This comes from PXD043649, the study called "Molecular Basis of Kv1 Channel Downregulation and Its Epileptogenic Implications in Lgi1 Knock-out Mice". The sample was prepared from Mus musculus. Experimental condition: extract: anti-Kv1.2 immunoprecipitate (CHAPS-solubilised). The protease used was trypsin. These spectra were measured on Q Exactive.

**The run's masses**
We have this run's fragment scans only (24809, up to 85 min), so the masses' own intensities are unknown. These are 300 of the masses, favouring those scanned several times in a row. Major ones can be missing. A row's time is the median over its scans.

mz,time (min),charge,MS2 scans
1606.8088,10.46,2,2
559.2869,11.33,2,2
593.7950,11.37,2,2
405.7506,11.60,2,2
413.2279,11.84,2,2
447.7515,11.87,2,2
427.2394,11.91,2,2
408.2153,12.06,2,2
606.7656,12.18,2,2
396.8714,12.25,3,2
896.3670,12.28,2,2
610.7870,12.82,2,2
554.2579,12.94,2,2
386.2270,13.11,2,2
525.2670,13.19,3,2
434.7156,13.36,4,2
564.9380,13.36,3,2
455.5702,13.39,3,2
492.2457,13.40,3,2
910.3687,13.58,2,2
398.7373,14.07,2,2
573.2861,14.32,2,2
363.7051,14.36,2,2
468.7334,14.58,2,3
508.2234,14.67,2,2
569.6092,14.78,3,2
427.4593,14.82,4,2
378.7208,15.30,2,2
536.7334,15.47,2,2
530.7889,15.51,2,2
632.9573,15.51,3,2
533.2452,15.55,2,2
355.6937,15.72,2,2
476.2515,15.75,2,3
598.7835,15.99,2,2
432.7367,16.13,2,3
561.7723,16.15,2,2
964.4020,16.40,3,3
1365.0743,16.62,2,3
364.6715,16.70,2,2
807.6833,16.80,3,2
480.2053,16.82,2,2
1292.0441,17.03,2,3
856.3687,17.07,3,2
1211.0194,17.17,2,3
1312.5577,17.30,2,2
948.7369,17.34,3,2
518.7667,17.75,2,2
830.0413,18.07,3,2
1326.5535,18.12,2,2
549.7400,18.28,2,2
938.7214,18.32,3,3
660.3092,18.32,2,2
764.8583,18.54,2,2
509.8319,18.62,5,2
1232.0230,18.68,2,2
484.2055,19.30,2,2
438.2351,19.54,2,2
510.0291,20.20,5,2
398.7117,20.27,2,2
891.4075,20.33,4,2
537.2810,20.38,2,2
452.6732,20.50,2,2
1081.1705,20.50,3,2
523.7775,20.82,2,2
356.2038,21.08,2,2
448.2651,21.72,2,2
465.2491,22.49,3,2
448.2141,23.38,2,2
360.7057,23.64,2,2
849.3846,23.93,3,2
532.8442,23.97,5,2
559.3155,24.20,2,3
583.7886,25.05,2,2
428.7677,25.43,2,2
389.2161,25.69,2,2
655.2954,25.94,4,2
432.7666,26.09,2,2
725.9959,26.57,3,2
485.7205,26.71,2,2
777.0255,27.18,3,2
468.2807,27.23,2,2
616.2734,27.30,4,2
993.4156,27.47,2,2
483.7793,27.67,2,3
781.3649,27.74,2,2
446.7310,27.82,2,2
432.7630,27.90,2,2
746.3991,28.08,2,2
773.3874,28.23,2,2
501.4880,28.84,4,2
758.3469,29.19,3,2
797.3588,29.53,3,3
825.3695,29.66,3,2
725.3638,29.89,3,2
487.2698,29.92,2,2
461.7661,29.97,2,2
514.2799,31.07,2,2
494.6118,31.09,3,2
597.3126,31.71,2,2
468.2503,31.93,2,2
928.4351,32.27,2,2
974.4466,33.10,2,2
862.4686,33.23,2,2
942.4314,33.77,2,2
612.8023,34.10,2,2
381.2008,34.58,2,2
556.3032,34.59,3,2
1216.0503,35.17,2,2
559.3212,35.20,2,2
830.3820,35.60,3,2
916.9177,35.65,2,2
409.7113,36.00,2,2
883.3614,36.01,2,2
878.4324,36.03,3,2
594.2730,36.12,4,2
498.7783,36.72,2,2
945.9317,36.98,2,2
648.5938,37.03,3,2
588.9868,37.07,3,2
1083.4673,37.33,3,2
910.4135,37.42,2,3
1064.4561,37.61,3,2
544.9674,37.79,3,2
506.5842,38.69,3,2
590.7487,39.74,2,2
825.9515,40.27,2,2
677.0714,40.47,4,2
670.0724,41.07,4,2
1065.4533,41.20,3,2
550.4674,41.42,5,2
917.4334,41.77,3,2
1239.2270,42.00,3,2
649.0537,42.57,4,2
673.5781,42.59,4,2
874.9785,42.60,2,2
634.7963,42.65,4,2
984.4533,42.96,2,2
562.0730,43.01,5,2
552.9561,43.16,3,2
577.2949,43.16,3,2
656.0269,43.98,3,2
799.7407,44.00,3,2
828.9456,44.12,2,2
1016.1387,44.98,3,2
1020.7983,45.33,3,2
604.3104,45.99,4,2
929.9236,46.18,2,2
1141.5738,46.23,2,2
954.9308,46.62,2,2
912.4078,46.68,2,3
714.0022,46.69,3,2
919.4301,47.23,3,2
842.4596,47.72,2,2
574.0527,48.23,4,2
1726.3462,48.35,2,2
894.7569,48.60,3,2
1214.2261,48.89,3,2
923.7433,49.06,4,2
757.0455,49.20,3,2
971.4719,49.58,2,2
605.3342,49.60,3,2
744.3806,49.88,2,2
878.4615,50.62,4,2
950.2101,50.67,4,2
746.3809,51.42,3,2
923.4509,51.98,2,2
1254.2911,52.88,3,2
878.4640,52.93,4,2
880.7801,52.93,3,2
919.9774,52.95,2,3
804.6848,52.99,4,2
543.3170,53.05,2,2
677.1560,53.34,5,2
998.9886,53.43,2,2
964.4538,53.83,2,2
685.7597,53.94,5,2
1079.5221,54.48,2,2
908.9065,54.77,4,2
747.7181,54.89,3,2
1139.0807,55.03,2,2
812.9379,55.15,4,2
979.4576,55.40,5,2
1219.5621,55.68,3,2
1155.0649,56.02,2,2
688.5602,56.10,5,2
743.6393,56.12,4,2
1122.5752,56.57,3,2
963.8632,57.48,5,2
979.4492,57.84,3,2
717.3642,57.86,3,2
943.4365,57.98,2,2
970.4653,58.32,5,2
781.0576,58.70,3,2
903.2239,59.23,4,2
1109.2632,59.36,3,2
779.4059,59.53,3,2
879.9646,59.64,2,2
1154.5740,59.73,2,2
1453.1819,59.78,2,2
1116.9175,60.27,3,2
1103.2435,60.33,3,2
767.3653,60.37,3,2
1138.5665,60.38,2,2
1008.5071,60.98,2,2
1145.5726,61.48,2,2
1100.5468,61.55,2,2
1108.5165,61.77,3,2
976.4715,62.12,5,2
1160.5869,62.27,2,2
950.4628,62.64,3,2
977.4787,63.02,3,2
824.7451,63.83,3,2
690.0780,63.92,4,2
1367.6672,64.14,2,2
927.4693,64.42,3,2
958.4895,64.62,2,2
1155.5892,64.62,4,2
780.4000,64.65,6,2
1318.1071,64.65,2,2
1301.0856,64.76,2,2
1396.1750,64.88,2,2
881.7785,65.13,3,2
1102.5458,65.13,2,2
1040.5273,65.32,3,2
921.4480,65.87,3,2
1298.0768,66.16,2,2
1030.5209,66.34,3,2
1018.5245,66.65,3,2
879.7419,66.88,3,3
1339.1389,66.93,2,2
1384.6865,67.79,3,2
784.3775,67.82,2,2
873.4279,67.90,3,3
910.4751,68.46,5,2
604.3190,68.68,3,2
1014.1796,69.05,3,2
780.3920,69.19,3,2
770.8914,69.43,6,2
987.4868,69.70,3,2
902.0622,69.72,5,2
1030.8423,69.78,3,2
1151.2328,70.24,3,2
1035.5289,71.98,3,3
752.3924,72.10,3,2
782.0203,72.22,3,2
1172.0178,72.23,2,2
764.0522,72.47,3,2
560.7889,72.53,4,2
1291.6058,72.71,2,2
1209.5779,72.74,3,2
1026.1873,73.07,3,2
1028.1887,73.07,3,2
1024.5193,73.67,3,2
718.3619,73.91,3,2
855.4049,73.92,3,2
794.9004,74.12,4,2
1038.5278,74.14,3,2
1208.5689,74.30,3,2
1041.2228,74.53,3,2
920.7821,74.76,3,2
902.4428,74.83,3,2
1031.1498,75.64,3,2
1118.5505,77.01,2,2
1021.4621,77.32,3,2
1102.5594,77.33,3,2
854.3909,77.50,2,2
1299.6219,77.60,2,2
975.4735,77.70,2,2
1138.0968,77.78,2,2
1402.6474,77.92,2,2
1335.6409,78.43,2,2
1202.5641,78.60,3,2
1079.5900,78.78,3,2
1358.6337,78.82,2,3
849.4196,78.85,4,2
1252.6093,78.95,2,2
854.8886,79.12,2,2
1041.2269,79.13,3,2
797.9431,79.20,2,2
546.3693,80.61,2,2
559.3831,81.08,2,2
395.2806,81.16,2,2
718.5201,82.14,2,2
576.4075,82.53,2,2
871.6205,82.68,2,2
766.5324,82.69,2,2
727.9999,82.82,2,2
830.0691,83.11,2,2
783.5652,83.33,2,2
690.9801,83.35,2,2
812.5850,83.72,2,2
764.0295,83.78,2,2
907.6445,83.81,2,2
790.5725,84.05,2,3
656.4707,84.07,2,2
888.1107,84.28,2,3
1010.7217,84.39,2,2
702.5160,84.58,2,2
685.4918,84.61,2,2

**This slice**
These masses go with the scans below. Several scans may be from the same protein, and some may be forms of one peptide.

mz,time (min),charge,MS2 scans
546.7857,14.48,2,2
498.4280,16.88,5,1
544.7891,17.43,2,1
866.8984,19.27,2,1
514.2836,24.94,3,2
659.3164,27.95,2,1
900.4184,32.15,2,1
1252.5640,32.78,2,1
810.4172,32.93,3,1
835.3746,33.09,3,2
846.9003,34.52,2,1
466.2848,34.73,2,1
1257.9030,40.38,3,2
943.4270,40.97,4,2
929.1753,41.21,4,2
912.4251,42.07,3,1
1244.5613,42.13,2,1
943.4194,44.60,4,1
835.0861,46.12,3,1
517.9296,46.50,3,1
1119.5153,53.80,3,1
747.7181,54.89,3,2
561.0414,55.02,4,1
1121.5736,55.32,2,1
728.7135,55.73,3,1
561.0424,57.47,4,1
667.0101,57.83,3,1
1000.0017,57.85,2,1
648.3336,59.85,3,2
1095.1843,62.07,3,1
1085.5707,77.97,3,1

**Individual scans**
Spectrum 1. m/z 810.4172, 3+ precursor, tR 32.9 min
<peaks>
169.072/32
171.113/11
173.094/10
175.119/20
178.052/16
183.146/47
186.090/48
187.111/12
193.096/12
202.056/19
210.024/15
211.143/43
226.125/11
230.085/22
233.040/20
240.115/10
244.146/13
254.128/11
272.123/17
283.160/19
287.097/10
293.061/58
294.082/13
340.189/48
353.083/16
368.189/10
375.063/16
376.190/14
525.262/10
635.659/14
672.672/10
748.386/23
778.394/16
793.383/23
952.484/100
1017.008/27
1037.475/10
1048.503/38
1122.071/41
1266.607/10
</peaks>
Sequence: GQPLEPK[Carboxymethyl]VYTMGPPREELSSR
Posterior probability: 0.30
Peak labels:
- 186.090: b2
- 175.119: y1
- 525.262: b5

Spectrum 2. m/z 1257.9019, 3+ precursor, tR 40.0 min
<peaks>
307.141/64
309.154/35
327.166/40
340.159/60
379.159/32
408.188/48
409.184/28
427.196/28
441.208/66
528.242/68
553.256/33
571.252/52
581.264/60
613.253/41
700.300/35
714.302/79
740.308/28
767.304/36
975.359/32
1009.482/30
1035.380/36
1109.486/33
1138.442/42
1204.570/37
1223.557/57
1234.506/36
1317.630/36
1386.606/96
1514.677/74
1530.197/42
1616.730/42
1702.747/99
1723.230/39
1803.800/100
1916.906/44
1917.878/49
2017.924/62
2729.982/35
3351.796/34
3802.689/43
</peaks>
Sequence: TPQNSADC[Carbamidomethyl]TYNLSSTLTLTSTQYNSHK[Carboxymethyl]EYTC[Carbamidomethyl]K
Posterior probability: 0.35
Peak labels:
- 714.302: b7
- 528.242: b5
- 441.208: b4
- 307.141: y2
- 581.264: b6-18
- 340.159: internal-PQN
- 571.252: y4
- 1917.878: y15
- 408.188: y3
- 1616.730: y12
- 1138.442: b10
- 613.253: internal-PQNSAD
- 327.166: b3
- 1723.230: y29^2
- 1317.630: y22^2
- 309.154: b3-18
- 700.300: y5
- 379.159: internal-TYN

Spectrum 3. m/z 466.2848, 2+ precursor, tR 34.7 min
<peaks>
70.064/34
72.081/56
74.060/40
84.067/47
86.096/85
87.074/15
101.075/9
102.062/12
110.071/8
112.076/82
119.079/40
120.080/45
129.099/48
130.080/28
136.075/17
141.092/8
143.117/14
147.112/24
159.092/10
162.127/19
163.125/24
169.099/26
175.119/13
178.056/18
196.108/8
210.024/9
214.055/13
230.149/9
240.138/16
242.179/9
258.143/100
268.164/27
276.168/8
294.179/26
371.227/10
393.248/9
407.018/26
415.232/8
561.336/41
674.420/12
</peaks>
Sequence: TK[Formyl]IPAVFK
Posterior probability: 0.60
Also possible: [Formyl]-TKIPAVFK, probability 0.25
The site of the modification is ambiguous.
From: Beta-lactoglobulin (LGB, P02754, Bos taurus), a common contaminant
Peak labels (top candidate):
- 258.143: b2
- 86.096: imm. L/I
- 72.081: imm. V
- 120.080: imm. F
- 561.336: y5
- 74.060: a1
- 70.064: imm. P
- 268.164: internal-PAV
- 294.179: y2
- 147.112: y1
- 674.420: y6
- 371.227: b3
- 393.248: y3
- 230.149: a2
- 415.232: internal-PAVF
- 276.168: y2-18

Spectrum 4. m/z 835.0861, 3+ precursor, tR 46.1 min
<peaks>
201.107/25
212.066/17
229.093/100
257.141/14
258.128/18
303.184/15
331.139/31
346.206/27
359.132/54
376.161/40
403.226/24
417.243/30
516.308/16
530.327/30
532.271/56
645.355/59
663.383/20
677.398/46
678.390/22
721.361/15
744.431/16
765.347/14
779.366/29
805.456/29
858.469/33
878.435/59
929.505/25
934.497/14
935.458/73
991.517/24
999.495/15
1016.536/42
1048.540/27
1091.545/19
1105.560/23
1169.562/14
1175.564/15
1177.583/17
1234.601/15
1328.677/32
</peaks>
Sequence: [Carbamidomethyl]-NGFIQSLKDDPSQSANVLGEAQK
Posterior probability: 0.35
From: Immunoglobulin G-binding protein A (spa, P38507, Staphylococcus aureus), a common contaminant, if the peptide is right
Peak labels:
- 229.093: b2
- 935.458: y18-17^2
- 645.355: y6
- 532.271: y5
- 359.132: b3-17
- 1016.536: y10
- 376.161: b3
- 858.469: y8
- 1328.677: y13
- 779.366: b14-17^2
- 346.206: y3
- 929.505: y9
- 258.128: y5-17^2
- 212.066: b2-17
- 744.431: y7
- 1175.564: b10

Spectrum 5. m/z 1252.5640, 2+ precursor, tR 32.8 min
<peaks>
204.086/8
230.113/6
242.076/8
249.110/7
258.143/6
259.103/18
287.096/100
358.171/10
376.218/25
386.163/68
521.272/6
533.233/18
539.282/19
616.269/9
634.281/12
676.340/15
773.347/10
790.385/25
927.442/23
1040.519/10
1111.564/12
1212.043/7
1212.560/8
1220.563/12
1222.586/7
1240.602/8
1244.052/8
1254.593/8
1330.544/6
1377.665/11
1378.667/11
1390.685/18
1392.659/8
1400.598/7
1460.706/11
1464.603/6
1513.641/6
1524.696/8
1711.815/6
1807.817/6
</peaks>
Sequence: EGNVFSC[Carbamidomethyl]SVM[Oxidation]HEALHNHYTQK
Posterior probability: 0.99
From: Anti-lox-1 15C4 heavy chain (A0A097PUG1)
Peak labels:
- 790.385: y6
- 376.218: y3
- 927.442: y7
- 539.282: y4
- 676.340: y5
- 1220.563: precursor-64^2
- 634.281: b6
- 1111.564: y9
- 1460.706: y12-64
- 1378.667: y11 M+1
- 1377.665: y11
- 1040.519: y8
- 616.269: b6-18
- 1240.602: y10
- 1524.696: y12
- 1244.052: precursor-17^2
- 1222.586: y10-18
- 258.143: y2-17
- 521.272: y4-18

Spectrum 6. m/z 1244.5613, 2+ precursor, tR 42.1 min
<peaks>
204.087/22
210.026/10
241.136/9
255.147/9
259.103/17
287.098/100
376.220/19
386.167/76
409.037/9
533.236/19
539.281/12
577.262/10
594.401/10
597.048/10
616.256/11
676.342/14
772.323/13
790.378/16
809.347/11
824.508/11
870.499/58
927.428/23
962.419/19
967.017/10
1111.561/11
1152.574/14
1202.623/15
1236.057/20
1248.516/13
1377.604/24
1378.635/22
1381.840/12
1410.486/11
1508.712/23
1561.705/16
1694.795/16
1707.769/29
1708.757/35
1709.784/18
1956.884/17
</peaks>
Relative to scan 5, this peptide measures about 16.01 Da lighter. Shared peaks include that scan's y3, y4, y5, y6, y7 and y9. Shifted by that mass: scan 5's y12 to 1508.712.
Sequence: EGNVFSC[Carbamidomethyl]SVMHEALHNHYTQK
Posterior probability: 0.90
From: Anti-lox-1 15C4 heavy chain (A0A097PUG1)
Peak labels:
- 1508.712: y12
- 927.428: y7
- 1236.057: precursor-17^2
- 376.220: y3
- 962.419: b9-18
- 1561.705: b14
- 790.378: y6
- 1694.795: y14
- 676.342: y5
- 772.323: b14-18^2
- 1248.516: b11
- 539.281: y4
- 1111.561: y9
- 616.256: b11-17^2

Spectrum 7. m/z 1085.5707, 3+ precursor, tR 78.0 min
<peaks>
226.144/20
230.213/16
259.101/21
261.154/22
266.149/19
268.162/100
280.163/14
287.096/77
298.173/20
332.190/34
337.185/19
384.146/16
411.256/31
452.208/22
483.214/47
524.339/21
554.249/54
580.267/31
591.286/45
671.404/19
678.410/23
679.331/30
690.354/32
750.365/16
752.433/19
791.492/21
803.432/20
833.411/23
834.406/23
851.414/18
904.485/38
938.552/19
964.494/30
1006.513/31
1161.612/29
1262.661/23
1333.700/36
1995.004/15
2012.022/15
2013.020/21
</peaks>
Sequence: [Carbamyl]-GDPVAPSVLLFPPSKEELTTGTATIVC[Carbamidomethyl]VANK
Posterior probability: 0.35
Peak labels:
- 268.162: internal-PVA
- 483.214: b5
- 591.286: y5
- 904.485: y8
- 1333.700: b13
- 332.190: y3
- 690.354: y6
- 580.267: b6
- 261.154: y2
- 803.432: y7

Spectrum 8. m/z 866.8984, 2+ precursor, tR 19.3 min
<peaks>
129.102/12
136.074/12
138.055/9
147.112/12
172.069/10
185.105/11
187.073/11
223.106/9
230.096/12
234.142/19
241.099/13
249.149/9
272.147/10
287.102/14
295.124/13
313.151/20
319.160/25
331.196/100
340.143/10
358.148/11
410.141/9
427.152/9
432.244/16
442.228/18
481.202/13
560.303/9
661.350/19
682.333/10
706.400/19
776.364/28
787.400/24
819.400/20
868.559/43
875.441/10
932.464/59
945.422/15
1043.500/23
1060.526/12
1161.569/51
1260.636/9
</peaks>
Sequence: ADGNS[Formyl]VTQGVDTTQPSK
Posterior probability: 0.70
Also possible: [Formyl]-ADGNSVTQGVDTTQPSK, probability 0.15
The site of the modification is ambiguous.
Peak labels (top candidate):
- 331.196: y3
- 932.464: y9
- 1161.569: y11
- 1043.500: y10-17
- 313.151: internal-QPS
- 661.350: y6
- 234.142: y2
- 442.228: y4-17
- 1060.526: y10
- 147.112: y1
- 129.102: y1-18
- 187.073: b2
- 875.441: y8
- 172.069: internal-GN
- 560.303: y5
- 1260.636: y12

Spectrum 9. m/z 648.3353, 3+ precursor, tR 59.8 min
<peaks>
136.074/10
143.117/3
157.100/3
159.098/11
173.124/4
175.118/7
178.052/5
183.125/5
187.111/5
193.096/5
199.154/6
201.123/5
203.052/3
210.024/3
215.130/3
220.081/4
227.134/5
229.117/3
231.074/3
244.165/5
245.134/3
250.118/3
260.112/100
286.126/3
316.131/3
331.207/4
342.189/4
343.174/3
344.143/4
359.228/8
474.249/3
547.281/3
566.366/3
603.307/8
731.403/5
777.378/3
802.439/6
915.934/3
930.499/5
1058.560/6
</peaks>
Sequence: LN[Deamidated]DLEDALQQAKEDLAR
Posterior probability: 0.90
Also possible: LNDLEDALQQAKEDLAR with an M+1 precursor, probability 0.05
The 1 Da shift has two readings: isotope or deamidation.
From: Keratin, type II cytoskeletal 1 (KRT1, P04264, Homo sapiens) (or a close relative), a common contaminant
Peak labels (top candidate):
- 603.307: y5
- 175.118: y1
- 802.439: y7
- 1058.560: y9
- 201.123: a2
- 930.499: y8
- 731.403: y6
- 344.143: b3
- 229.117: b2

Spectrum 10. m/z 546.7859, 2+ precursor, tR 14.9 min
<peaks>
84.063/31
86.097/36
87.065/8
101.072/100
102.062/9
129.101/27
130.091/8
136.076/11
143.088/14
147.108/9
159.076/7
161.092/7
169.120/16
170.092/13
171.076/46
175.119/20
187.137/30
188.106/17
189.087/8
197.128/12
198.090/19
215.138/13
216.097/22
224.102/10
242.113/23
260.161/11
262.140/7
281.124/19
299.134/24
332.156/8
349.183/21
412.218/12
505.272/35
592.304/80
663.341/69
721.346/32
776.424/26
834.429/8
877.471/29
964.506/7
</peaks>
Sequence: [Carbamidomethyl]-ASTLASGVSSR
Posterior probability: 0.85
Peak labels:
- 101.072: a1
- 592.304: y6
- 663.341: y7
- 171.076: internal-ST-18
- 86.097: imm. L/I
- 505.272: y5
- 877.471: y9
- 776.424: y8
- 299.134: b3-18
- 216.097: b2
- 349.183: y3
- 175.119: y1
- 198.090: b2-18
- 188.106: a2
- 215.138: internal-TL
- 412.218: b4-18
- 197.128: internal-TL-18
- 189.087: internal-ST
- 332.156: y3-17
- 964.506: y10
- 161.092: internal-ST-28
- 159.076: internal-AS

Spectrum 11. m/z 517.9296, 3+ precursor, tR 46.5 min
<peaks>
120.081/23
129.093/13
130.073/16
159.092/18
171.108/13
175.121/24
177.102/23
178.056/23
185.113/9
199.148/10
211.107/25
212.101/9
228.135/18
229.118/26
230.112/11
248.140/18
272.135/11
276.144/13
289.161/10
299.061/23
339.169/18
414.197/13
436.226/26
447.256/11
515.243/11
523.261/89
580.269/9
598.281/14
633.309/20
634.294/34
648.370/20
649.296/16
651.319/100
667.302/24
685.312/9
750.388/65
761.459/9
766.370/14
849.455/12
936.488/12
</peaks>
Sequence: [Formyl]-VTQGTTSVVQSFNR
Posterior probability: 0.85
Also possible: VT[Formyl]QGTTSVVQSFNR, probability 0.05
The site of the modification is ambiguous.
Peak labels (top candidate):
- 651.319: y5
- 523.261: y4
- 750.388: y6
- 634.294: y5-17
- 229.118: b2
- 436.226: y3
- 211.107: b2-18
- 120.081: imm. F
- 633.309: y5-18
- 228.135: internal-VQ
- 339.169: b3-18
- 598.281: b6-18
- 414.197: b4
- 936.488: y8
- 849.455: y7
- 515.243: b5
- 272.135: y2-17
- 230.112: internal-TQ
- 289.161: y2
- 212.101: internal-TQ-18
- 685.312: b7-18

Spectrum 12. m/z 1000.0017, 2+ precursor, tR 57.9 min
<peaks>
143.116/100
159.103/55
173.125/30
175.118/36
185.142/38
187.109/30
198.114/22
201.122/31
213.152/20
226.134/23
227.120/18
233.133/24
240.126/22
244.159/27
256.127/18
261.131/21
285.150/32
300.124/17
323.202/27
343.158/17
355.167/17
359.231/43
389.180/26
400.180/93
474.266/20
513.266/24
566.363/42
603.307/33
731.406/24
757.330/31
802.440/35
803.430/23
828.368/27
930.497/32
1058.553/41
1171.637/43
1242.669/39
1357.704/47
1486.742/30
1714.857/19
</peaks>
Against scan 9, this peptide measures about 56.00 Da heavier. Recurring here: scan 9's y1, y5, y6, y7, y8 and y9.
Sequence: [Carbamidomethyl]-LNDLEDALQQAKEDLAR
Posterior probability: 0.70
From: Keratin, type II cytoskeletal 1 (KRT1, P04264, Homo sapiens) (or a close relative), a common contaminant, if the peptide is right
Peak labels:
- 143.116: a1
- 400.180: b3
- 1357.704: y12
- 1171.637: y10
- 1058.553: y9
- 1242.669: y11
- 175.118: y1
- 802.440: y7
- 603.307: y5
- 930.497: y8
- 285.150: b2
- 757.330: b6
- 1486.742: y13
- 828.368: b7
- 731.406: y6
- 513.266: b4
- 474.266: y4
- 1714.857: y15
- 343.158: internal-NDL

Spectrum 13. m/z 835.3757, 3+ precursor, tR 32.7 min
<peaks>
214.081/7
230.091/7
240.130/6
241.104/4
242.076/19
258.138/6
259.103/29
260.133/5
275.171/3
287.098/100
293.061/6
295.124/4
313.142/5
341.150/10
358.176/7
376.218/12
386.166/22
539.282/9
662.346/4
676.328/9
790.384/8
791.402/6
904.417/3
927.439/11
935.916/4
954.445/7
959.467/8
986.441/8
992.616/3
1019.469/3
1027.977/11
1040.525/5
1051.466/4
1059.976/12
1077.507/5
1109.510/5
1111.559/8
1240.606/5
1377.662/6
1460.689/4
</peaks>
The same neutral mass as scan 5, in a different charge state and at about the same time. The peaks in common include that scan's y3, y4, y6, y7, y8, y9, y10 and y11.
Sequence: EGNVFSC[Carbamidomethyl]SVM[Oxidation]HEALHNHYTQK
Posterior probability: 0.99
From: Anti-lox-1 15C4 heavy chain (A0A097PUG1)
Peak labels:
- 376.218: y3
- 927.439: y7
- 539.282: y4
- 790.384: y6
- 1111.559: y9
- 1377.662: y11
- 1240.606: y10
- 1040.525: y8
- 1460.689: y12-64
- 935.916: y15^2
- 275.171: y2

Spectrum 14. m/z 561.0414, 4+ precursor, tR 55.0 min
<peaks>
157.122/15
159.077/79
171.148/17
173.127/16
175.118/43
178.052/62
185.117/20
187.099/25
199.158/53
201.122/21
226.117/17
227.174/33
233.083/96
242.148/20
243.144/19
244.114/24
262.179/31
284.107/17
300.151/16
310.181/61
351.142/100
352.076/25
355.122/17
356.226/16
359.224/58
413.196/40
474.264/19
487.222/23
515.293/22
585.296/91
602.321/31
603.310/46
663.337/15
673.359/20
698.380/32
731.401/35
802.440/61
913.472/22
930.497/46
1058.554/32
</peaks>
Sequence: NKLNDLED[Carbamidomethyl]ALQQAKEDLAR
Posterior probability: 0.35
Also possible: NKLNDLE[Carbamidomethyl]DALQQAKEDLAR, probability 0.35
The site of the modification is ambiguous.
From: Keratin, type II cytoskeletal 1 (KRT1, P04264, Homo sapiens) (or a close relative), a common contaminant, if the peptide is right
Peak labels (top candidate):
- 585.296: b5
- 802.440: y7
- 603.310: y5
- 930.497: y8
- 175.118: y1
- 731.401: y6
- 1058.554: y9
- 698.380: b6
- 913.472: y8-17
- 243.144: b2
- 474.264: y4
- 226.117: b2-17
- 356.226: b3

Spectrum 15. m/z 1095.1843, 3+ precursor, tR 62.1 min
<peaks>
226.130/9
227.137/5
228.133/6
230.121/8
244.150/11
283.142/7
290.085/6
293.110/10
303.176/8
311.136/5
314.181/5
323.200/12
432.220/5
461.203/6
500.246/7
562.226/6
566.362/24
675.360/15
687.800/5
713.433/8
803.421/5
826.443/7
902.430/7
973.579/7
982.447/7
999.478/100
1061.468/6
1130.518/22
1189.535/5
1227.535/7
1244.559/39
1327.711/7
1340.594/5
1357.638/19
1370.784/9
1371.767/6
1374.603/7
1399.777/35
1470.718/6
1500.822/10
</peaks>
Sequence: ADNNFNKEQQNAFYEILNMPNLNEEQR
Posterior probability: 0.90
From: Immunoglobulin G-binding protein A (spa, P38507, Staphylococcus aureus), a common contaminant
Peak labels:
- 999.478: y8
- 1244.559: y10
- 1130.518: y9
- 1357.638: y11
- 293.110: internal-YE
- 303.176: y2
- 283.142: internal-FY-28
- 902.430: y7
- 982.447: y8-17
- 1227.535: y10-17
- 1374.603: b12
- 500.246: y8^2
- 562.226: b5
- 1470.718: y12
- 1061.468: b9
- 228.133: internal-LN
- 687.800: b12^2
- 311.136: internal-FY
- 1189.535: b10
- 432.220: y3

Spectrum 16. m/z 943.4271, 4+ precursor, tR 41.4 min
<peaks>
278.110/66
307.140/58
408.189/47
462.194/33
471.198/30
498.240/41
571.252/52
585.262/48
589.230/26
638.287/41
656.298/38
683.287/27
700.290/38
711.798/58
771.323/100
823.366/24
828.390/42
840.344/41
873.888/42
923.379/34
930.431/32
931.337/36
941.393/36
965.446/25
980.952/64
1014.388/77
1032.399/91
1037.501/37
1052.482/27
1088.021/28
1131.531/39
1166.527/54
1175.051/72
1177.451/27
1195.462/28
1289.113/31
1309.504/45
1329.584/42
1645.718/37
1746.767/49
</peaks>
Sequence: [Carbamidomethyl]-TPQNSADC[Carbamidomethyl]TYNLSSTLTLTSTQYNSHKEYTC[Carbamidomethyl]K
Posterior probability: 0.75
Peak labels:
- 771.323: b7
- 1032.399: b9
- 1014.388: b9-18
- 1175.051: y20^2
- 278.110: internal-YN
- 980.952: y16^2
- 307.140: y2
- 1166.527: y9
- 571.252: y4
- 1746.767: y14
- 585.262: b5
- 408.189: y3
- 1309.504: b11
- 873.888: y14^2
- 828.390: y6
- 1329.584: y10
- 638.287: b6-18
- 1131.531: y19^2
- 656.298: b6
- 700.290: y5
- 1645.718: y13
- 1037.501: y17^2
- 930.431: y15^2
- 1195.462: b10
- 1088.021: y18^2
- 1052.482: y8
- 1177.451: b10-18
- 965.446: y7
- 823.366: y13^2

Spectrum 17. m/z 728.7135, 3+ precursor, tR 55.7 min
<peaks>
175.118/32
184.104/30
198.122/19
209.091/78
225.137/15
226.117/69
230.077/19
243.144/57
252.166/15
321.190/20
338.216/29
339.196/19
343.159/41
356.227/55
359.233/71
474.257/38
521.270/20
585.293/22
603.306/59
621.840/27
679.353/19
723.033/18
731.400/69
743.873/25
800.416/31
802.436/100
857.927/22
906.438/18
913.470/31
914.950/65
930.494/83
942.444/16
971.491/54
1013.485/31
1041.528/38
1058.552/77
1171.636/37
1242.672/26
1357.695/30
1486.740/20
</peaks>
Compared with scan 9, the neutral mass is about 241.13 Da heavier. Shared peaks include that scan's y1, y5, y6, y7, y8 and y9.
Sequence: NKLNDLEDALQQAKEDLAR
Posterior probability: 0.99
From: Keratin, type II cytoskeletal 1 (KRT1, P04264, Homo sapiens) (or a close relative), a common contaminant
Peak labels:
- 802.436: y7
- 930.494: y8
- 1058.552: y9
- 226.117: b2-17
- 731.400: y6
- 914.950: y16^2
- 603.306: y5
- 243.144: b2
- 356.227: b3
- 971.491: y17^2
- 343.159: internal-LND
- 1041.528: y9-17
- 1171.636: y10
- 175.118: y1
- 913.470: y8-17
- 800.416: y14^2
- 1013.485: b9
- 1357.695: y12
- 338.216: b3-18
- 621.840: y11^2
- 1242.672: y11
- 743.873: y13^2
- 857.927: y15^2
- 585.293: b5
- 1486.740: y13
- 521.270: y9-17^2
- 230.077: internal-ND
- 679.353: y12^2
- 339.196: b3-17
- 723.033: precursor-17^3
- 906.438: y16-17^2
- 942.444: b8

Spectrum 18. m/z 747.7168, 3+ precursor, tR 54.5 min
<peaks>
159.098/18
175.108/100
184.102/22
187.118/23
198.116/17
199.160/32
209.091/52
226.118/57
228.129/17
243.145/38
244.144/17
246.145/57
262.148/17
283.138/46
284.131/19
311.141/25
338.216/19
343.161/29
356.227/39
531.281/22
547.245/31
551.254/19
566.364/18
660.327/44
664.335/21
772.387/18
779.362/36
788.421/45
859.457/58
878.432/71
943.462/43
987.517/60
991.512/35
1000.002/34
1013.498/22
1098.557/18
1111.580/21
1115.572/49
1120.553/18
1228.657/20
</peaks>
Compared with scan 17, the neutral mass is about 57.01 Da heavier. Recurring here: scan 17's b2 and b3. Moved by the same mass: scan 17's y5 to 660.327, y6 to 788.421, y7 to 859.457, y8 to 987.517, y9 to 1115.572.
Sequence: NKLNDLEDALQQAKED[Carbamidomethyl]LAR
Posterior probability: 0.60
Also possible: NKLNDLEDALQQAKE[Carbamidomethyl]DLAR, probability 0.10
The site of the modification is ambiguous.
From: Keratin, type II cytoskeletal 1 (KRT1, P04264, Homo sapiens) (or a close relative), a common contaminant, if the peptide is right
Peak labels (top candidate):
- 987.517: y8
- 859.457: y7
- 226.118: b2-17
- 1115.572: y9
- 788.421: y6
- 660.327: y5
- 943.462: y16^2
- 356.227: b3
- 243.145: b2
- 1000.002: y17^2
- 343.161: internal-LND
- 531.281: y4
- 1228.657: y10
- 338.216: b3-18
- 1098.557: y9-17
- 772.387: y13^2

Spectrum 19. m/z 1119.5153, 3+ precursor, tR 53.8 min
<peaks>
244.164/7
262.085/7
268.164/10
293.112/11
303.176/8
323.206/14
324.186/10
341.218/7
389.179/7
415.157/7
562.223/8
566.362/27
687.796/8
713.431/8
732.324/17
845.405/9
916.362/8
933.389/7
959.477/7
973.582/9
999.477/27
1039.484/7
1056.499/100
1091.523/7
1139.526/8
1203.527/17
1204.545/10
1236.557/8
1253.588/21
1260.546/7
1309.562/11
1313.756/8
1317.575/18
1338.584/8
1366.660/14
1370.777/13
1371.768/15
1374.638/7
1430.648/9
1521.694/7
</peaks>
Sequence: ADNNFNKEQQNAFYEILNM[Oxidation]PNLNE[Carbamidomethyl]EQR
Posterior probability: 0.20
Also possible: ADNNFNKEQQNAFYEILNM[Oxidation]PNLNEE[Carbamidomethyl]QR, probability 0.20
The site of the modification is ambiguous.
From: Immunoglobulin G-binding protein A (spa, P38507, Staphylococcus aureus), a common contaminant, if the peptide is right
Peak labels (top candidate):
- 1056.499: y8
- 1317.575: y10
- 1203.527: y9
- 732.324: y5
- 1366.660: y11-64
- 293.112: internal-YE
- 845.405: y6
- 1430.648: y11
- 562.223: b5
- 687.796: b12^2
- 916.362: b8-17
- 1139.526: y18-18^2
- 303.176: y2
- 933.389: b8
- 341.218: internal-ILN
- 262.085: internal-NM[Oxidation]
- 1521.694: b13
- 1039.484: y8-17
- 415.157: b4

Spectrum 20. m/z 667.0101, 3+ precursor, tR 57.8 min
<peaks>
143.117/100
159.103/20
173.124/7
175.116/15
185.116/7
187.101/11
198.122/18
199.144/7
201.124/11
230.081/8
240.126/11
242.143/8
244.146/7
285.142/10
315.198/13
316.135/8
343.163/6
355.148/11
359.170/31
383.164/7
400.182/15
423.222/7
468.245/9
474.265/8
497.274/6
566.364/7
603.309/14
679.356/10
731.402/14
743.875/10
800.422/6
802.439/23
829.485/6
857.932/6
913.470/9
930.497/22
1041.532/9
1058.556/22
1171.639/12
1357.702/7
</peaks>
Compared with scan 9, this peptide measures about 56.02 Da heavier. The peaks in common include that scan's y1, y5, y6, y7, y8 and y9.
Sequence: [Carbamidomethyl]-LNDLEDALQQAKEDLAR
Posterior probability: 0.70
From: Keratin, type II cytoskeletal 1 (KRT1, P04264, Homo sapiens) (or a close relative), a common contaminant, if the peptide is right
Peak labels:
- 143.117: a1
- 802.439: y7
- 1058.556: y9
- 930.497: y8
- 400.182: b3
- 175.116: y1
- 731.402: y6
- 603.309: y5
- 1171.639: y10
- 679.356: y12^2
- 743.875: y13^2
- 913.470: y8-17
- 1041.532: y9-17
- 474.265: y4
- 1357.702: y12
- 857.932: y15^2
- 800.422: y14^2

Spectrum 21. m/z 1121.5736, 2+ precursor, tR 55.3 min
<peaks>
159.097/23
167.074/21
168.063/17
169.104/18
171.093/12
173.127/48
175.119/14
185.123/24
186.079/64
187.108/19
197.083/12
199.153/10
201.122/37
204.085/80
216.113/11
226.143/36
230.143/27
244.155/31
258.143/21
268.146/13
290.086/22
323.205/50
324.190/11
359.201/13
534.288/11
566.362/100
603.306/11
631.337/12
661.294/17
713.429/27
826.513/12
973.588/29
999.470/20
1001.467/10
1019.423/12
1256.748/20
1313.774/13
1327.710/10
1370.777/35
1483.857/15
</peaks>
Sequence: NK[Carboxymethyl]LNDLEDALQQAKEDLAR
Posterior probability: 0.20
Also possible: NKLNDLEDALQQAK[Carboxymethyl]EDLAR, probability 0.10
The site of the modification is ambiguous.
From: Keratin, type II cytoskeletal 1 (KRT1, P04264, Homo sapiens) (or a close relative), a common contaminant, if the peptide is right
Peak labels (top candidate):
- 175.119: y1
- 603.306: y5

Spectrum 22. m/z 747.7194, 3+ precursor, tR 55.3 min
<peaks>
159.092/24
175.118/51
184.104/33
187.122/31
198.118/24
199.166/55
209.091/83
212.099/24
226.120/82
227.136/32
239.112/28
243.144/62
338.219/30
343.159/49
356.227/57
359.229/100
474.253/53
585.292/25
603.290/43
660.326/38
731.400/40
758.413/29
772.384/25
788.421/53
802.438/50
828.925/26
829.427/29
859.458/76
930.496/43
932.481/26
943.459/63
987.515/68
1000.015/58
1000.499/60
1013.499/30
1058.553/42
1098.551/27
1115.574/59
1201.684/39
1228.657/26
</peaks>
Sequence: NKLNDLEDALQQAKED[Carbamidomethyl]LAR
Posterior probability: 0.35
Also possible: NKLNDLEDALQQAKE[Carbamidomethyl]DLAR, probability 0.35
The site of the modification is ambiguous.
From: Keratin, type II cytoskeletal 1 (KRT1, P04264, Homo sapiens) (or a close relative), a common contaminant, if the peptide is right
Peak labels (top candidate):
- 226.120: b2-17
- 859.458: y7
- 987.515: y8
- 943.459: y16^2
- 243.144: b2
- 1115.574: y9
- 356.227: b3
- 788.421: y6
- 175.118: y1
- 343.159: internal-LND
- 660.326: y5
- 338.219: b3-18
- 829.427: y14^2 M+1
- 1098.551: y9-17
- 1228.657: y10
- 828.925: y14^2
- 585.292: b5
- 772.384: y13^2

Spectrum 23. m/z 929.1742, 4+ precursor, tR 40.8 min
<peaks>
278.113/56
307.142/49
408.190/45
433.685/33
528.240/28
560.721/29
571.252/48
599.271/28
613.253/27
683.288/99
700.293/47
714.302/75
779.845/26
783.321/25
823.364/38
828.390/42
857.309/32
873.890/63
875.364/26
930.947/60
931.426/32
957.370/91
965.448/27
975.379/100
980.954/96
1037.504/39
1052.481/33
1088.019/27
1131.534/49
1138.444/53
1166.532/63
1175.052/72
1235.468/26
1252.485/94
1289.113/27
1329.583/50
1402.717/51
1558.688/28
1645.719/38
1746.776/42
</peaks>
Sequence: TPQNSADC[Carbamidomethyl]TYNLSSTLTLTSTQYNSHKEYTC[Carbamidomethyl]K
Posterior probability: 0.98
Peak labels:
- 975.379: b9
- 980.954: y16^2
- 1252.485: b11
- 957.370: b9-18
- 714.302: b7
- 1175.052: y20^2
- 873.890: y14^2
- 278.113: internal-YN
- 1138.444: b10
- 1329.583: y10
- 1131.534: y19^2
- 307.142: y2
- 571.252: y4
- 700.293: y5
- 408.190: y3
- 1746.776: y14
- 828.390: y6
- 1037.504: y17^2
- 1645.719: y13
- 823.364: y13^2
- 1052.481: y8
- 857.309: b8-17
- 1558.688: y12
- 599.271: b6
- 528.240: b5
- 1088.019: y18^2
- 965.448: y7
- 613.253: internal-PQNSAD
- 779.845: y12^2
- 1235.468: b11-17

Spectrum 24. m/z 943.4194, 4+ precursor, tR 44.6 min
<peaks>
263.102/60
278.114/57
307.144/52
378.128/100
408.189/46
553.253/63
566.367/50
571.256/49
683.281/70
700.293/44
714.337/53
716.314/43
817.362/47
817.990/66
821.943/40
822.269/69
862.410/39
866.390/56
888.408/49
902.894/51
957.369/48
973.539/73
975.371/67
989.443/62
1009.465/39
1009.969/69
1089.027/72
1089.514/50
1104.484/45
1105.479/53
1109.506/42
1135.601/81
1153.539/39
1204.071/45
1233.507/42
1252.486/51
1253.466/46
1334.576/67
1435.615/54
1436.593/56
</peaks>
Sequence: TPQNSADC[Carbamidomethyl]TYNLSSTLTLTSTQYNSH[Carbamidomethyl]KEYTC[Carbamidomethyl]K
Posterior probability: 0.25
Also possible: TPQNSADC[Carbamidomethyl]TYNLSSTLTLTSTQYNSHK[Carbamidomethyl]EYTC[Carbamidomethyl]K, probability 0.10
The site of the modification is ambiguous.
Peak labels (top candidate):
- 683.281: y5-17
- 1009.969: y16^2 M+1
- 975.371: b9
- 553.253: y4-18
- 307.144: y2
- 1252.486: b11
- 571.256: y4
- 957.369: b9-18
- 408.189: y3
- 700.293: y5
- 1109.506: y8
- 1009.465: y16^2

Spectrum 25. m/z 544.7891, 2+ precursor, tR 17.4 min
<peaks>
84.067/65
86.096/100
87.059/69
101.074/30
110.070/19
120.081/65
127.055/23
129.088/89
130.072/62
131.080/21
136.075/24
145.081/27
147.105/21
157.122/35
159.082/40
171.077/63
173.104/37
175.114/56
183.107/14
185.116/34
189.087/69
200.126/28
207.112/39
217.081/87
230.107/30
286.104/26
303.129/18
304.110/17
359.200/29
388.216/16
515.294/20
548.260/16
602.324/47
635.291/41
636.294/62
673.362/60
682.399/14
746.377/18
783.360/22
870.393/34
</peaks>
Sequence: TSNLASGVP[Oxidation]AR
Posterior probability: 0.70
From: Immunoglobulin kappa variable 4-78 (Igkv4-78, A0A0A6YYE5), if the peptide is right
Peak labels:
- 86.096: imm. L/I
- 189.087: b2
- 171.077: b2-18
- 673.362: y7
- 602.324: y6
- 359.200: y3
- 286.104: b3-17
- 515.294: y5
- 303.129: b3

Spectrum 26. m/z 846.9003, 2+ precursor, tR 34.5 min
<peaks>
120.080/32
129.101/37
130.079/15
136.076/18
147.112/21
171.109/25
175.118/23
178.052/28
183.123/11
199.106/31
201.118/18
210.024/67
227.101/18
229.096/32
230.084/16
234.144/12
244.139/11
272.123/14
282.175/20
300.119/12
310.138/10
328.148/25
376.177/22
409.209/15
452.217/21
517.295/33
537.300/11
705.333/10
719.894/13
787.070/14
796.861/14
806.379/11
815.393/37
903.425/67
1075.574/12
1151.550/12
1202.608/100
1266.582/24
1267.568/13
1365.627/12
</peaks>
Sequence: TPEVDD[Carbamidomethyl]EALEKFDK
Posterior probability: 0.25
Also possible: TPEVDDE[Carbamidomethyl]ALEKFDK, probability 0.25; TPEVDDEALE[Carbamidomethyl]KFDK, probability 0.25
The site of the modification is ambiguous.
From: Beta-lactoglobulin (LGB, P02754, Bos taurus), a common contaminant, if the peptide is right
Peak labels (top candidate):
- 129.101: y1-18
- 120.080: imm. F
- 199.106: b2
- 171.109: a2
- 328.148: b3
- 1266.582: y10
- 147.112: y1
- 409.209: y3
- 1267.568: b11-17
- 1151.550: y9
- 537.300: y4
- 310.138: b3-18

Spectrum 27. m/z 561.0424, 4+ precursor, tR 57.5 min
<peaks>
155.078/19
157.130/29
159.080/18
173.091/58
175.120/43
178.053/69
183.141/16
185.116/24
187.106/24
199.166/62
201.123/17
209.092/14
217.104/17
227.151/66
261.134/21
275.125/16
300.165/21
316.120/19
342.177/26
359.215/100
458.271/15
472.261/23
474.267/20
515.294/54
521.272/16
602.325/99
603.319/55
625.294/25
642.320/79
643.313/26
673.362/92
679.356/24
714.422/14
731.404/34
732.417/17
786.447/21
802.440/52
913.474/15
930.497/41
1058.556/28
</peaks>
Sequence: [Carbamidomethyl]-NKLNDLEDALQQAKEDLAR
Posterior probability: 0.40
Also possible: NK[Carbamidomethyl]LNDLEDALQQAKEDLAR, probability 0.25
The site of the modification is ambiguous.
From: Keratin, type II cytoskeletal 1 (KRT1, P04264, Homo sapiens) (or a close relative), a common contaminant, if the peptide is right
Peak labels (top candidate):
- 642.320: b5
- 802.440: y7
- 175.120: y1
- 930.497: y8
- 731.404: y6
- 1058.556: y9
- 625.294: b5-17
- 679.356: y12^2
- 300.165: b2
- 474.267: y4
- 521.272: y9-17^2
- 913.474: y8-17

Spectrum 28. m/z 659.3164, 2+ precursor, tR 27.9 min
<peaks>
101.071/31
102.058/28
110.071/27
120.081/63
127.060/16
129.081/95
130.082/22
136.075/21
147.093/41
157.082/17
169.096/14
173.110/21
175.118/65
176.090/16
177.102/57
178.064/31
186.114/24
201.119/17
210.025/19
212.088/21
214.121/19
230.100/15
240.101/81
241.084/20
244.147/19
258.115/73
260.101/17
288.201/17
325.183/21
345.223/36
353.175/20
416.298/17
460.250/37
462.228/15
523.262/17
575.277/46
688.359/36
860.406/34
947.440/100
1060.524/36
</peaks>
Sequence: EQISD[Carbamidomethyl]IDDAVR
Posterior probability: 0.90
From: Activated RNA polymerase II transcriptional coactivator p15 (Sub1, P11031)
Peak labels:
- 947.440: y8
- 240.101: b2-18
- 175.118: y1
- 575.277: y5
- 460.250: y4
- 345.223: y3
- 1060.524: y9
- 688.359: y6
- 860.406: y7
- 101.071: imm. Q
- 241.084: b2-17

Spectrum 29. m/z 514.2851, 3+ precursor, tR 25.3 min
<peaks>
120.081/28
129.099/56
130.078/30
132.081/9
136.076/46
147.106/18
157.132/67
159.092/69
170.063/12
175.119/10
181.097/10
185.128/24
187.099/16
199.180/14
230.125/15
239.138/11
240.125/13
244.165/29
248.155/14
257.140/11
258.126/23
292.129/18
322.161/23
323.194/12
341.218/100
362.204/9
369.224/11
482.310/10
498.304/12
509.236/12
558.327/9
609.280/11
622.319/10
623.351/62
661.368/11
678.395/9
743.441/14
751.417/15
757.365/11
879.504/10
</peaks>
Sequence: LSWFQQKPGQPPK
Posterior probability: 0.35
Also possible: LAW[Oxidation]FQQKPGQPPK, probability 0.25
Another sequence also explains some of the peaks.
Peak labels (top candidate):
- 341.218: y3
- 159.092: imm. W
- 623.351: y6
- 244.165: y2
- 120.081: imm. F
- 879.504: y8

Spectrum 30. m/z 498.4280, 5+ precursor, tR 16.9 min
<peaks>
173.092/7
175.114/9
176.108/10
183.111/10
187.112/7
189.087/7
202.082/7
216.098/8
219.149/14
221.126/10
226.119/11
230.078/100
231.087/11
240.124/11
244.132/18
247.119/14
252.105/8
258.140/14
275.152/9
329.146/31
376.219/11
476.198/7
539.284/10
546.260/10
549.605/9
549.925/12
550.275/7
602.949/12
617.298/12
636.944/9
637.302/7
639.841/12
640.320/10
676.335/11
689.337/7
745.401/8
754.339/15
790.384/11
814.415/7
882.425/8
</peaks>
Same neutral mass as scan 6, at another charge, but 25 min earlier. Shared peaks include that scan's y3, y4, y5 and y6.
Sequence: EGNVFSC[Carbamidomethyl]SVMHEALHNHYTQK
Posterior probability: 0.90
From: Anti-lox-1 15C4 heavy chain (A0A097PUG1)
Peak labels:
- 226.119: y5^3
- 676.335: y5
- 790.384: y6
- 376.219: y3
- 539.284: y4
- 689.337: y11^2

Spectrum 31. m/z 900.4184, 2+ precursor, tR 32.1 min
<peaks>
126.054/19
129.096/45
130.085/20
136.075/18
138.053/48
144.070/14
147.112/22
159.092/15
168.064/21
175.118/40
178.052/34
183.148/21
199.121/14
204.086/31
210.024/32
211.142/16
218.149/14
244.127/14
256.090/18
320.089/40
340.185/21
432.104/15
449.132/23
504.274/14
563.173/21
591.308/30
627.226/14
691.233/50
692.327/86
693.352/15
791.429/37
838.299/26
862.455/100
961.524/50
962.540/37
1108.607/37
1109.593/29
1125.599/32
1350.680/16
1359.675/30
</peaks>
Sequence: M[Oxidation]D[Carbamidomethyl]ENEFVAVTSTNAAK
Posterior probability: 0.40
Also possible: [Carbamidomethyl]-M[Oxidation]DENEFVAVTSTNAAK, probability 0.35
The site of the modification is ambiguous.
From: Dihydropyrimidinase-related protein 4 (Dpysl4, O35098), if the peptide is right
Peak labels (top candidate):
- 862.455: y9
- 961.524: y10
- 320.089: b2
- 1108.607: y11
- 791.429: y8
- 591.308: y6
- 449.132: b3
- 147.112: y1
- 563.173: b4
- 130.085: y1-17
- 256.090: b2-64
- 504.274: y5
- 218.149: y2

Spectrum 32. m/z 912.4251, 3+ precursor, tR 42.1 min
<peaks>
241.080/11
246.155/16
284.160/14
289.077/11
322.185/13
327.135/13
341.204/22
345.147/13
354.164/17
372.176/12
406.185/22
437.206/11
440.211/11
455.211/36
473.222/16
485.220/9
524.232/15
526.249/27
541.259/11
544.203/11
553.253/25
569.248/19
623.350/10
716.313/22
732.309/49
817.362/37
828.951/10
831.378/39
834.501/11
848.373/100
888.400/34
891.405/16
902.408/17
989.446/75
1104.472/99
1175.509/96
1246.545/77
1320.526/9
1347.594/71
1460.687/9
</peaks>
Sequence: SSSTAYM[Oxidation]QLKSLTSEDSAVYYC[Carbamidomethyl]AR with an M+1 precursor
Posterior probability: 0.90
From: a variant or close relative of Anti-lox-1 15C4 heavy chain (A0A097PUG1)
Peak labels:
- 1104.472: y9
- 989.446: y8
- 732.309: y5
- 831.378: y6
- 406.185: y3
- 569.248: y4
- 902.408: y7
- 246.155: y2

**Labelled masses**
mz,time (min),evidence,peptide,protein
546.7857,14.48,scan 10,[Carbamidomethyl]-ASTLASGVSSR,-
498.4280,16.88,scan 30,EGNVFSC[Carbamidomethyl]SVMHEALHNHYTQK,Anti-lox-1 15C4 heavy chain (A0A097PUG1)
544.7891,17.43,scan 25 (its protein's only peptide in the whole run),TSNLASGVP[Oxidation]AR (uncertain),"Igkv4-78, if the peptide is right (rests on one peptide)"
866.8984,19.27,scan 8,ADGNS[Formyl]VTQGVDTTQPSK (site uncertain),-
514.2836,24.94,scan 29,LSWFQQKPGQPPK (only a guess),-
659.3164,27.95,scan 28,EQISD[Carbamidomethyl]IDDAVR,Sub1
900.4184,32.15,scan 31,M[Oxidation]D[Carbamidomethyl]ENEFVAVTSTNAAK (only a guess),"Dpysl4, if the peptide is right"
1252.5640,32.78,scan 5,EGNVFSC[Carbamidomethyl]SVM[Oxidation]HEALHNHYTQK,Anti-lox-1 15C4 heavy chain (A0A097PUG1)
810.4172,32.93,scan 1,GQPLEPK[Carboxymethyl]VYTMGPPREELSSR (only a guess),-
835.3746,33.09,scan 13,EGNVFSC[Carbamidomethyl]SVM[Oxidation]HEALHNHYTQK,Anti-lox-1 15C4 heavy chain (A0A097PUG1)
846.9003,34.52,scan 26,TPEVDD[Carbamidomethyl]EALEKFDK (only a guess),"LGB of Bos taurus, a contaminant, if the peptide is right"
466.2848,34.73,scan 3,TK[Formyl]IPAVFK (site uncertain),"LGB of Bos taurus, a contaminant"
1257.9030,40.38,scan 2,TPQNSADC[Carbamidomethyl]TYNLSSTLTLTSTQYNSHK[Carboxymethyl]EYTC[Carbamidomethyl]K (only a guess),-
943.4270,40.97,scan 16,[Carbamidomethyl]-TPQNSADC[Carbamidomethyl]TYNLSSTLTLTSTQYNSHKEYTC[Carbamidomethyl]K (uncertain),-
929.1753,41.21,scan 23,TPQNSADC[Carbamidomethyl]TYNLSSTLTLTSTQYNSHKEYTC[Carbamidomethyl]K,-
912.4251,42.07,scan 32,SSSTAYM[Oxidation]QLKSLTSEDSAVYYC[Carbamidomethyl]AR with an M+1 precursor,a variant or close relative of Anti-lox-1 15C4 heavy chain (A0A097PUG1)
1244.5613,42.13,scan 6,EGNVFSC[Carbamidomethyl]SVMHEALHNHYTQK,Anti-lox-1 15C4 heavy chain (A0A097PUG1)
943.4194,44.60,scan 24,TPQNSADC[Carbamidomethyl]TYNLSSTLTLTSTQYNSH[Carbamidomethyl]KEYTC[Carbamidomethyl]K (only a guess),-
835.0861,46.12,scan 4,[Carbamidomethyl]-NGFIQSLKDDPSQSANVLGEAQK (only a guess),"spa of Staphylococcus aureus, a contaminant, if the peptide is right"
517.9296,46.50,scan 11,[Formyl]-VTQGTTSVVQSFNR (site uncertain),-
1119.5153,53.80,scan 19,ADNNFNKEQQNAFYEILNM[Oxidation]PNLNE[Carbamidomethyl]EQR (only a guess),"spa of Staphylococcus aureus, a contaminant, if the peptide is right"
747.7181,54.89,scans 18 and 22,NKLNDLEDALQQAKED[Carbamidomethyl]LAR (uncertain),"KRT1 of Homo sapiens (or a close relative), a contaminant, if the peptide is right"
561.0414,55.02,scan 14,NKLNDLED[Carbamidomethyl]ALQQAKEDLAR (only a guess),"KRT1 of Homo sapiens (or a close relative), a contaminant, if the peptide is right"
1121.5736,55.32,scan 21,NK[Carboxymethyl]LNDLEDALQQAKEDLAR (only a guess),"KRT1 of Homo sapiens (or a close relative), a contaminant, if the peptide is right"
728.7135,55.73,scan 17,NKLNDLEDALQQAKEDLAR,"KRT1 of Homo sapiens (or a close relative), a contaminant"
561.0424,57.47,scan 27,[Carbamidomethyl]-NKLNDLEDALQQAKEDLAR (only a guess),"KRT1 of Homo sapiens (or a close relative), a contaminant, if the peptide is right"
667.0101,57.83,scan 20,[Carbamidomethyl]-LNDLEDALQQAKEDLAR (uncertain),"KRT1 of Homo sapiens (or a close relative), a contaminant, if the peptide is right"
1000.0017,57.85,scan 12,[Carbamidomethyl]-LNDLEDALQQAKEDLAR (uncertain),"KRT1 of Homo sapiens (or a close relative), a contaminant, if the peptide is right"
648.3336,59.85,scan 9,LN[Deamidated]DLEDALQQAKEDLAR,"KRT1 of Homo sapiens (or a close relative), a contaminant"
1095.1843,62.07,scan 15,ADNNFNKEQQNAFYEILNMPNLNEEQR,"spa of Staphylococcus aureus, a contaminant"
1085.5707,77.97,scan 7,[Carbamyl]-GDPVAPSVLLFPPSKEELTTGTATIVC[Carbamidomethyl]VANK (only a guess),-

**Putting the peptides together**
- Scans 5, 6, 13, 30 and 32: 2 peptides of Anti-lox-1 15C4 heavy chain (A0A097PUG1) or of its close relatives.
- Scans 9 and 17: 2 peptides of Keratin, type II cytoskeletal 1 (KRT1, P04264, Homo sapiens), a common contaminant. These scans cover residues 442-460 of its 644 residues. Scans 12, 14, 18, 20, 21, 22 and 27 may belong here too.